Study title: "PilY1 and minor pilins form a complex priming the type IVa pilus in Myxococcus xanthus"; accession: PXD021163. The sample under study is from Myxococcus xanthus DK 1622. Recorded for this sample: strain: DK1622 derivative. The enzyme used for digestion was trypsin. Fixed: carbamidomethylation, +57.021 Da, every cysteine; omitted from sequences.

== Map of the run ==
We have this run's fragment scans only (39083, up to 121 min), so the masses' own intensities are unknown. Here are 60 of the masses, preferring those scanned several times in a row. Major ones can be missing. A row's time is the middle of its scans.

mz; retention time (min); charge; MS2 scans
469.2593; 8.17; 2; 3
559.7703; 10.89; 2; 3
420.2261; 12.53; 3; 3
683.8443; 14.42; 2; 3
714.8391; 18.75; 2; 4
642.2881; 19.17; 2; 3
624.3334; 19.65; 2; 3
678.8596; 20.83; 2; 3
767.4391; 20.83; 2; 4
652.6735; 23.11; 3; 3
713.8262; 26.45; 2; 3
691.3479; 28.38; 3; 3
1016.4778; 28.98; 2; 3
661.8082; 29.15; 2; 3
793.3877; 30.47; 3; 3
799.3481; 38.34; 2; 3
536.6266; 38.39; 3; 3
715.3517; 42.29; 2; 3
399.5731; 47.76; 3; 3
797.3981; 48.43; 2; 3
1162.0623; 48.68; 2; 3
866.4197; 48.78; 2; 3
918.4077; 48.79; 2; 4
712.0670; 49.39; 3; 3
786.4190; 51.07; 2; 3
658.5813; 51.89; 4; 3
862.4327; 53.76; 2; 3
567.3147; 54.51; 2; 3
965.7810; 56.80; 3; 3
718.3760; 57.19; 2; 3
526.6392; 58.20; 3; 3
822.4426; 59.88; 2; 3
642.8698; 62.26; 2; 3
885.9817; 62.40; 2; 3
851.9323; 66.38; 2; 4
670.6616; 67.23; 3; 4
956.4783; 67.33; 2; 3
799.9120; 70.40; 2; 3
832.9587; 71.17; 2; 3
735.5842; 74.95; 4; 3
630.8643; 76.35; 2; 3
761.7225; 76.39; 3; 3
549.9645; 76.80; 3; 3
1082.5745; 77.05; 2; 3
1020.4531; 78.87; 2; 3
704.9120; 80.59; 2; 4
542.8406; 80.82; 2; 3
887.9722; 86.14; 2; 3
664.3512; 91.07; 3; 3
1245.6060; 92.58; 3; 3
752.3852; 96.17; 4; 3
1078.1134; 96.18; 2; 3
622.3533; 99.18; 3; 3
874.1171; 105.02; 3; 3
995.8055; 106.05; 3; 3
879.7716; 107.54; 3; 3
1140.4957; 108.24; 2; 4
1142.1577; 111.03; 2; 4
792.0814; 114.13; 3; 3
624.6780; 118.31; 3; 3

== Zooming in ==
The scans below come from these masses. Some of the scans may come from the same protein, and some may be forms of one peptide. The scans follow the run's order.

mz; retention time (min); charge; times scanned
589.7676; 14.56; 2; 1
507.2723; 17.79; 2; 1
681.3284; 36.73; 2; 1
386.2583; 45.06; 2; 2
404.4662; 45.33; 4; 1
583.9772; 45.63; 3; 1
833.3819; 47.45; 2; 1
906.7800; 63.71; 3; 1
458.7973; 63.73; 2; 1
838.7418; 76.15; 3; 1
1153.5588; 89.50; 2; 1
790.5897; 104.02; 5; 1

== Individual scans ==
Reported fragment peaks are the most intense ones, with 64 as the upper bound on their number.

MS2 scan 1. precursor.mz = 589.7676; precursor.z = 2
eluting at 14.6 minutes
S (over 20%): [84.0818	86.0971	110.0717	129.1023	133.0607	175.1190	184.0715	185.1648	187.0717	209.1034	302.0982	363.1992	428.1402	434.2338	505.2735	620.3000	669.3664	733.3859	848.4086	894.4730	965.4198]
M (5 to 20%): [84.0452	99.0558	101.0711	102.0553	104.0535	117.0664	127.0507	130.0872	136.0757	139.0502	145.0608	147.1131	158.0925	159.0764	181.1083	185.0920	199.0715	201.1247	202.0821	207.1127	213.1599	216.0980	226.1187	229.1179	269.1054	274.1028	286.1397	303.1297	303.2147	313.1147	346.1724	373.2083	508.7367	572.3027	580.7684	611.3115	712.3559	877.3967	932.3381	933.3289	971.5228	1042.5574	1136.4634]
Peptide: GSGEDIDAATSR (confidence 0.99)
Source protein: Diaminopimelate epimerase (dapF, Q1D2B4)
Matched peaks: 84.05 is immonium E-H2O, 86.10 is immonium L/I, 102.06 is immonium E, 117.07 is a2, 127.05 is b2-H2O, 145.06 is b2, 158.09 is y1-NH3, 159.08 is internal-GE-CO, 175.12 is y1, 184.07 is b3-H2O, 187.07 is internal-GE, 201.12 is internal-DI-CO, 202.08 is b3, 229.12 is internal-DI, 274.10 is internal-SGE, 302.10 is internal-GED, 313.11 is b4-H2O, 346.17 is y3-NH3, 363.20 is y3, 428.14 is b5-H2O, 434.23 is y4, 505.27 is y5, 508.74 is y10-H2O^2, 580.77 is parent-H2O^2, 620.30 is y6, 733.39 is y7, 848.41 is y8

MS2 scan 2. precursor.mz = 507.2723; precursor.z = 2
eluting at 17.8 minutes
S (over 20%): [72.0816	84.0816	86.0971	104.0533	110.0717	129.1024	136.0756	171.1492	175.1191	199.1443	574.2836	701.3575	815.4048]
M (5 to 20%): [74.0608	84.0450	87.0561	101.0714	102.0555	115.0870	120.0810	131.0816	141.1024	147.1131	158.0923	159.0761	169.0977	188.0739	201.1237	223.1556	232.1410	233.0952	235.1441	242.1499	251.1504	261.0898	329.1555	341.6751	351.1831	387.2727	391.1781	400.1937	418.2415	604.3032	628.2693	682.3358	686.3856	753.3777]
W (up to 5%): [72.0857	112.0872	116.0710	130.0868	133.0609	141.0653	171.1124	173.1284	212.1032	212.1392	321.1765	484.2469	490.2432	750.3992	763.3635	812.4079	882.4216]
Peptide: VVNPADGSVR (confidence 0.99)
Source protein: NHL repeat domain protein (MXAN_2873, Q1D8D9)
Matched peaks: 72.08 is immonium V, 87.06 is immonium N, 112.09 is immonium R-NH3, 158.09 is y1-NH3, 171.15 is a2, 175.12 is y1, 199.14 is b2, 351.18 is y7^2, 418.24 is y4, 604.30 is y6, 701.36 is y7, 815.40 is y8

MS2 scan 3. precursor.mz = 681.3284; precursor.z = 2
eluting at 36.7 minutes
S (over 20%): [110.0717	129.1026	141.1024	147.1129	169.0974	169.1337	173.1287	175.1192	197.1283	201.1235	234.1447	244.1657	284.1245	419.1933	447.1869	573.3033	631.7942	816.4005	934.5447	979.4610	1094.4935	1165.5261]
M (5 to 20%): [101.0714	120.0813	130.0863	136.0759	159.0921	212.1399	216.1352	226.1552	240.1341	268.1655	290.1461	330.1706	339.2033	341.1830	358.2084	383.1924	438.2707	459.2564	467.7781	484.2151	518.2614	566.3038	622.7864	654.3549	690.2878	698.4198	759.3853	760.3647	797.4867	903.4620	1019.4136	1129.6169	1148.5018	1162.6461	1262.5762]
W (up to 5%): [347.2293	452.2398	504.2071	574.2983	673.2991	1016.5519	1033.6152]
Peptide: VPADYGWNTNPK (confidence 0.99)
Source protein: Uncharacterized protein (MXAN_0810, Q1DE50)
Matched peaks: 129.10 is y1-H2O, 130.09 is y1-NH3, 136.08 is immonium Y, 141.10 is internal-PA-CO, 147.11 is y1, 159.09 is immonium W, 169.10 is internal-PA, 169.13 is a2, 197.13 is b2, 226.16 is y2-H2O, 244.17 is y2, 268.17 is b3, 284.12 is internal-PAD, 341.18 is y3-NH3, 358.21 is y3, 383.19 is b4, 447.19 is internal-PADY, 459.26 is y4, 504.21 is internal-PADYG, 573.30 is y5, 622.79 is y11-H2O^2, 631.79 is y11^2, 690.29 is internal-PADYGW, 759.39 is y6, 816.40 is y7, 979.46 is y8, 1094.49 is y9, 1148.50 is y10-NH3, 1165.53 is y10, 1262.58 is y11
Probably co-isolated: TVEVHVTHLLSK [z=2] - 201.12 is b2, 234.14 is y2, 347.23 is y3, 698.42 is y6, 797.49 is y7, 934.54 is y8, 1016.55 is b9, 1033.62 is y9

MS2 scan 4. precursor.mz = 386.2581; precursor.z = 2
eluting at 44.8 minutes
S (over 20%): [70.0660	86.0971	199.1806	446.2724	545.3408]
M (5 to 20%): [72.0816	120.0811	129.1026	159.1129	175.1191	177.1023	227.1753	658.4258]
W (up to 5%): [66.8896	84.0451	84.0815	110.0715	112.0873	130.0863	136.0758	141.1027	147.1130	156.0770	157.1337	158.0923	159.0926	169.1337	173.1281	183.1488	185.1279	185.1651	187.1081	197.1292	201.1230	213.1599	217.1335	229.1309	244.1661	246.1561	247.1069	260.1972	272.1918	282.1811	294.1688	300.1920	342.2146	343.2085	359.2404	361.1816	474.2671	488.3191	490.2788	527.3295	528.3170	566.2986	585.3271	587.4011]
Peptide: LLVSIAR (confidence 0.99)
Source protein: Tat (Twin-arginine translocation) pathway signal sequence domain protein (MXAN_5487, Q1D143)
Matched peaks: 72.08 is immonium V, 86.10 is immonium L/I, 112.09 is immonium R-NH3, 157.13 is internal-IA-CO, 158.09 is y1-NH3, 159.11 is internal-VS-CO, 173.13 is internal-SI-CO, 175.12 is y1, 185.13 is internal-IA, 185.17 is internal-LV-CO, 187.11 is internal-VS, 199.18 is a2, 201.12 is internal-SI, 213.16 is internal-LV, 227.18 is b2, 229.13 is y2-NH3, 246.16 is y2, 282.18 is internal-LVS-H2O, 300.19 is internal-LVS, 342.21 is y3-NH3, 359.24 is y3, 446.27 is y4, 527.33 is y5-H2O, 528.32 is y5-NH3, 545.34 is y5, 658.43 is y6

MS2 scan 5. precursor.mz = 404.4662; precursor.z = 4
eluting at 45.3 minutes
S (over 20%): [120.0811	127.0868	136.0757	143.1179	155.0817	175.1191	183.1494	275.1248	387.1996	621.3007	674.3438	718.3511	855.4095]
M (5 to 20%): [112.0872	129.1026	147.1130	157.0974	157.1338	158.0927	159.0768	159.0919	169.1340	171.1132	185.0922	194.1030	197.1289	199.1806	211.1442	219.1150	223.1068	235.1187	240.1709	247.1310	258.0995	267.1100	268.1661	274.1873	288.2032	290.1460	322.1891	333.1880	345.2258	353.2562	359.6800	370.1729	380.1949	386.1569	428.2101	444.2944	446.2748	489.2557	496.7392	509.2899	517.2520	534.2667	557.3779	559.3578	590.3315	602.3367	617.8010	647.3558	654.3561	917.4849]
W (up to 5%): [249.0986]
Peptide: LGPLLEHHPSFPDR (confidence 0.99)
Source protein: Diaminopimelate epimerase (dapF, Q1D2B4)
Matched peaks: 112.09 is immonium R-NH3, 120.08 is immonium F, 127.09 is internal-GP-CO, 143.12 is a2, 155.08 is internal-GP, 157.10 is internal-PS-CO, 158.09 is y1-NH3, 171.11 is b2, 175.12 is y1, 183.15 is internal-PL-CO, 185.09 is internal-PS, 194.10 is y3^2, 211.14 is internal-PL, 235.12 is internal-HP, 240.17 is a3, 247.13 is internal-HH-CO, 249.10 is internal-EH-H2O, 267.11 is internal-EH, 268.17 is b3, 275.12 is internal-HH, 290.15 is y2, 359.68 is y6^2, 370.17 is y3-NH3, 380.19 is internal-LEH, 387.20 is y3, 428.21 is y7^2, 496.74 is y8^2, 517.25 is internal-LEHH, 534.27 is y4, 590.33 is internal-PLLEH, 617.80 is y10^2, 621.30 is y5, 654.36 is b12-H2O^2, 674.34 is y11^2, 718.35 is y6, 855.41 is y7

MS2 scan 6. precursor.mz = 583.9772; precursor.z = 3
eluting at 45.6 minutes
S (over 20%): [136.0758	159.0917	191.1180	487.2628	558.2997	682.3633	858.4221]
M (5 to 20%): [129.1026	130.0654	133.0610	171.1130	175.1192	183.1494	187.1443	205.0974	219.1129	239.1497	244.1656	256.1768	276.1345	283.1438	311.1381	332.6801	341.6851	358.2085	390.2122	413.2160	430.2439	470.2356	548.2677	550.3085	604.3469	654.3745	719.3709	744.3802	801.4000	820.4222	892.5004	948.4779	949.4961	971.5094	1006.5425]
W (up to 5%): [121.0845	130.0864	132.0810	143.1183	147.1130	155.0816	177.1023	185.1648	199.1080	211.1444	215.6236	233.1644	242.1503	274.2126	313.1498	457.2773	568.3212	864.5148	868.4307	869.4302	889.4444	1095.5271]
Peptide: VRPAGSNPLGGWAGPGTR (confidence 0.99)
Source protein: Tat (Twin-arginine translocation) pathway signal sequence domain protein (MXAN_5487, Q1D143)
Matched peaks: 143.12 is internal-LG-CO, 155.08 is internal-GP, 159.09 is immonium W, 171.11 is internal-LG, 175.12 is y1, 183.15 is internal-PL-CO, 211.14 is internal-PL, 215.62 is y4^2, 239.15 is b2-NH3, 256.18 is b2, 313.15 is internal-PAGS, 332.68 is b7-H2O^2, 341.69 is b7^2, 390.21 is b8^2, 413.22 is y4-NH3, 430.24 is y4, 470.24 is y5-NH3, 487.26 is y5, 550.31 is b6-H2O, 558.30 is y6, 568.32 is b6, 682.36 is b7, 744.38 is y7, 801.40 is y8, 858.42 is y9, 892.50 is b9, 971.51 is y10, 1006.54 is b11

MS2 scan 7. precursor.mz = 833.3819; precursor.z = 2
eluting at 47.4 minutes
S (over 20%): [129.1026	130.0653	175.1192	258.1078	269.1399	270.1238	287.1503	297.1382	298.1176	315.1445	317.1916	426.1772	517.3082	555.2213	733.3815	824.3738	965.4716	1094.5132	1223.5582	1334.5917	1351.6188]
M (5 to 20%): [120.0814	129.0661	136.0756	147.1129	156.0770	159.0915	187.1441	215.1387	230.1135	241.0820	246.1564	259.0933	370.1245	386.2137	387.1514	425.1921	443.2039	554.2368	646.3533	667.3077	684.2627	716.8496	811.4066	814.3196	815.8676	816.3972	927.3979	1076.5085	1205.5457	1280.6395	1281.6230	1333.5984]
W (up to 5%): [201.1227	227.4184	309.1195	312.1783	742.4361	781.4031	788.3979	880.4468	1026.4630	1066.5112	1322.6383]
Peptide: QWQEEMTSESLAAR (confidence 0.99)
Source protein: Uncharacterized protein (MXAN_0810, Q1DE50)
Matched peaks: 159.09 is immonium W, 175.12 is y1, 201.12 is internal-SL, 230.11 is internal-QE-CO, 241.08 is internal-EE-H2O, 246.16 is y2, 258.11 is internal-QE, 259.09 is internal-EE, 287.15 is a2, 297.14 is b2-H2O, 298.12 is b2-NH3, 315.14 is b2, 317.19 is y3, 387.15 is internal-QEE, 425.19 is b3-H2O, 426.18 is b3-NH3, 443.20 is b3, 517.31 is y5, 554.24 is b4-H2O, 555.22 is b4-NH3, 646.35 is y6, 667.31 is y12-H2O^2, 684.26 is b5-NH3, 733.38 is y7, 814.32 is b6-H2O, 824.37 is parent-H2O^2, 965.47 is y9, 1076.51 is y10-H2O, 1094.51 is y10, 1205.55 is y11-H2O, 1223.56 is y11, 1333.60 is y12-H2O, 1334.59 is y12-NH3, 1351.62 is y12

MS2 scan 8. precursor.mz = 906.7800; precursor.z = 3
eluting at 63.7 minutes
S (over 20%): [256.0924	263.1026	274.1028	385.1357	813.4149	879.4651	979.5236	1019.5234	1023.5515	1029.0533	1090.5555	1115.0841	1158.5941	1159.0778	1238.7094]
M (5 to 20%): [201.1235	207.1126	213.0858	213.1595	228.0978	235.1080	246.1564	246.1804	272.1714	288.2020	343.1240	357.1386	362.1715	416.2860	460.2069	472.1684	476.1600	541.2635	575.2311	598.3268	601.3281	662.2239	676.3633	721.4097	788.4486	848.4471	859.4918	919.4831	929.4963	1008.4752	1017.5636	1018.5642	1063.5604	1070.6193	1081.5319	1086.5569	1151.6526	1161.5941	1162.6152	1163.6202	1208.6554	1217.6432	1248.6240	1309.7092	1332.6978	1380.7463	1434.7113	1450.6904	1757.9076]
Peptide: not identified

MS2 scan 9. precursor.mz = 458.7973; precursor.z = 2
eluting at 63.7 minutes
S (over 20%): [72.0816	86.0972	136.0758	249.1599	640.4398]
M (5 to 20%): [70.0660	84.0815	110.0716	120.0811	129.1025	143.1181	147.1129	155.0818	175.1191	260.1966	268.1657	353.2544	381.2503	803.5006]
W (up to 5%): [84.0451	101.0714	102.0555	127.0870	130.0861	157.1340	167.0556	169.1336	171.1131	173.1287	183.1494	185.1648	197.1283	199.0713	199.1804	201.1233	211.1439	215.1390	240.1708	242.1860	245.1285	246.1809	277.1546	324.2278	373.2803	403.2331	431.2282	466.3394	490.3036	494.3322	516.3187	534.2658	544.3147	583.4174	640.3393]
Peptide: LYGPLILK (confidence 0.99)
Source protein: NHL repeat domain protein (MXAN_2873, Q1D8D9)
Matched peaks: 70.07 is immonium P, 84.08 is immonium K-NH3, 86.10 is immonium L/I, 127.09 is internal-GP-CO, 129.10 is y1-H2O, 130.09 is y1-NH3, 136.08 is immonium Y, 147.11 is y1, 155.08 is internal-GP, 183.15 is internal-PL-CO, 211.14 is internal-PL, 242.19 is y2-H2O, 249.16 is a2, 260.20 is y2, 268.17 is internal-GPL, 277.15 is b2, 324.23 is internal-PLI, 373.28 is y3, 381.25 is internal-GPLI, 403.23 is a4, 431.23 is b4, 516.32 is a5, 544.31 is b5, 583.42 is y5, 640.44 is y6, 803.50 is y7

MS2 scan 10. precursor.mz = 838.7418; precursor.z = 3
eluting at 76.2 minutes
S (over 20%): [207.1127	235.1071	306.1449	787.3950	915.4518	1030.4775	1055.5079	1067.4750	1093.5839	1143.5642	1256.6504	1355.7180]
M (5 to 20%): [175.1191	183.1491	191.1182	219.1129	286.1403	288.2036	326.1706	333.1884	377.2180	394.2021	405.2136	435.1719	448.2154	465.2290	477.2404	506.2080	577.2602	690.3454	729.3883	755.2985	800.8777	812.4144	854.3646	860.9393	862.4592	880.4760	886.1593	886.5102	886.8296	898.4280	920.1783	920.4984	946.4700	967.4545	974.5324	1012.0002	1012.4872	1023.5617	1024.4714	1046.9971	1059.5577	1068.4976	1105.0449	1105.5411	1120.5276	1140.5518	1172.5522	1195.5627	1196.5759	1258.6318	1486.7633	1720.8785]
Peptide: AYAVSMGNPHMVLLDQPLEDASR (confidence 0.99)
Source protein: Diaminopimelate epimerase (dapF, Q1D2B4)
Matched peaks: 175.12 is y1, 207.11 is a2, 235.11 is b2, 306.14 is b3, 333.19 is y3, 377.22 is a4, 394.20 is y7^2, 405.21 is b4, 448.22 is y4, 465.23 is internal-PHMV, 577.26 is y5, 690.35 is y6, 787.40 is y7, 812.41 is y14^2, 860.94 is y15^2, 898.43 is y8-NH3, 915.45 is y8, 946.47 is y17^2, 1012.00 is y18^2, 1030.48 is y9, 1047.00 is y19-NH3^2, 1055.51 is y19^2, 1105.04 is y20^2, 1105.54 is y20^2 M+1, 1140.55 is y21^2, 1143.56 is y10, 1256.65 is y11, 1355.72 is y12, 1486.76 is y13, 1720.88 is y15

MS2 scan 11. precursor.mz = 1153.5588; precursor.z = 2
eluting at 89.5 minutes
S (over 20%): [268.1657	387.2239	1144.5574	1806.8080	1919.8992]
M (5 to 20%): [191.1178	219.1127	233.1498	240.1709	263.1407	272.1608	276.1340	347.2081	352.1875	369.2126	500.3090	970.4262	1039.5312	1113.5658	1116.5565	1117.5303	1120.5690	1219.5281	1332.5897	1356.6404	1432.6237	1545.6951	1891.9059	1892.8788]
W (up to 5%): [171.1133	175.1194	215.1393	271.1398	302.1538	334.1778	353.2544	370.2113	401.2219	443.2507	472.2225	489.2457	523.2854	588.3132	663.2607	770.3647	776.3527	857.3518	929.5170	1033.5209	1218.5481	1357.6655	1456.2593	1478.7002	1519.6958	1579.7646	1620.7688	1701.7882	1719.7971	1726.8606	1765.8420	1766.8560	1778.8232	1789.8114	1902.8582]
Peptide: AFGVNVNTFGHPDYTGELPGLT (confidence 0.99)
Source protein: Tat (Twin-arginine translocation) pathway signal sequence domain protein (MXAN_5487, Q1D143)
Matched peaks: 171.11 is internal-GL, 191.12 is a2, 215.14 is y2-H2O, 219.11 is b2, 233.15 is y2, 268.17 is internal-LPG, 271.14 is internal-GVN, 272.16 is y3-H2O, 276.13 is b3, 369.21 is y4-H2O, 370.21 is internal-GVNV, 387.22 is y4, 472.22 is b5-NH3, 489.25 is b5, 500.31 is y5, 588.31 is b6, 663.26 is internal-PDYTGE, 1116.56 is a11, 1144.56 is b11, 1356.64 is b13, 1519.70 is b14, 1701.79 is y16-NH3, 1778.82 is a17, 1806.81 is b17, 1891.91 is a18, 1902.86 is b18-NH3, 1919.90 is b18
Probably co-isolated: LSLEVWTDGSVSPQDAVAYAAK [z=2] - 443.25 is b4, 523.29 is y5, 1120.57 is y11, 1579.76 is y16, 1765.84 is y17

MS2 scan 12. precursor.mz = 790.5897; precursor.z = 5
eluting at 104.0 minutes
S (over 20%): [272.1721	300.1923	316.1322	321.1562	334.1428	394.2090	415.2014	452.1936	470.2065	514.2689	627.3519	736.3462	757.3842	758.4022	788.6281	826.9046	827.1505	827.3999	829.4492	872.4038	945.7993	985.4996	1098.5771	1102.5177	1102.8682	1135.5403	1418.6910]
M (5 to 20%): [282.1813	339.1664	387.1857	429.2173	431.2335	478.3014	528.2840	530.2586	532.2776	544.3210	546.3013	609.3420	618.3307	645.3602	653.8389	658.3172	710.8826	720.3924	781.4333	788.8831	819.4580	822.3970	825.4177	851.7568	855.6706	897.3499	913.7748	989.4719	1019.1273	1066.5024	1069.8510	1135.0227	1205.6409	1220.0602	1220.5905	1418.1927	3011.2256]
Peptide: VVTMTIPGPSMPWLGIHEDTHN(deam)DIAHLLDVQEEPR (confidence 0.85)
Source protein: Tat (Twin-arginine translocation) pathway signal sequence domain protein (MXAN_5487, Q1D143)
Matched peaks: 272.17 is y2, 282.18 is b3-H2O, 300.19 is b3, 316.13 is internal-PSM, 334.14 is internal-TMT, 339.17 is internal-PGPS, 431.23 is b4, 470.21 is internal-PGPSM, 514.27 is b5-H2O, 530.26 is y4, 532.28 is b5, 618.33 is y10^2, 627.35 is b6-H2O, 645.36 is b6, 653.84 is y11^2, 658.32 is y5, 757.38 is y6, 781.43 is b8-H2O, 825.42 is y14^2, 872.40 is y7, 945.80 is y24^3, 985.50 is y8, 989.47 is y25^3, 1066.50 is y18^2, 1069.85 is y28^3, 1098.58 is y9, 1135.02 is y19^2, 1220.06 is y21^2, 1418.19 is y24^2, 1418.69 is y24^2 M+1

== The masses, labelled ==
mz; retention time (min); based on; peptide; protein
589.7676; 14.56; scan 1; GSGEDIDAATSR; dapF
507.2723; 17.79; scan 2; VVNPADGSVR; NHL repeat domain protein (Q1D8D9)
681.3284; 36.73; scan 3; VPADYGWNTNPK; Uncharacterized protein (Q1DE50)
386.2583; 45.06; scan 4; LLVSIAR; Tat (Twin-arginine translocation) pathway signal sequence domain protein (Q1D143)
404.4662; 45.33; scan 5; LGPLLEHHPSFPDR; dapF
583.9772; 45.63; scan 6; VRPAGSNPLGGWAGPGTR; Tat (Twin-arginine translocation) pathway signal sequence domain protein (Q1D143)
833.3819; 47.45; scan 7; QWQEEMTSESLAAR; Uncharacterized protein (Q1DE50)
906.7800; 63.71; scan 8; unassigned; -
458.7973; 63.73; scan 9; LYGPLILK; NHL repeat domain protein (Q1D8D9)
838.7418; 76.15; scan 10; AYAVSMGNPHMVLLDQPLEDASR; dapF
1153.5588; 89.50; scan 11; AFGVNVNTFGHPDYTGELPGLT; Tat (Twin-arginine translocation) pathway signal sequence domain protein (Q1D143)
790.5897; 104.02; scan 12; VVTMTIPGPSMPWLGIHEDTHN(deam)DIAHLLDVQEEPR; Tat (Twin-arginine translocation) pathway signal sequence domain protein (Q1D143)

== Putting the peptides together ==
- Scans 1, 5 and 10: 3 peptides of Diaminopimelate epimerase (dapF, Q1D2B4). These scans cover residues 24-35 and 156-192 of its 283 residues.
- Scans 2 and 9: 2 peptides of NHL repeat domain protein (MXAN_2873, Q1D8D9). These scans cover residues 182-189 and 277-286 of its 553 residues.
- Scans 3 and 7: 2 peptides of Uncharacterized protein (MXAN_0810, Q1DE50). These scans cover residues 45-70 of its 97 residues.
- Scans 4, 6, 11 and 12: 4 peptides of Tat (Twin-arginine translocation) pathway signal sequence domain protein (MXAN_5487, Q1D143). These scans cover residues 310-344, 423-440 and 450-478 of its 478 residues.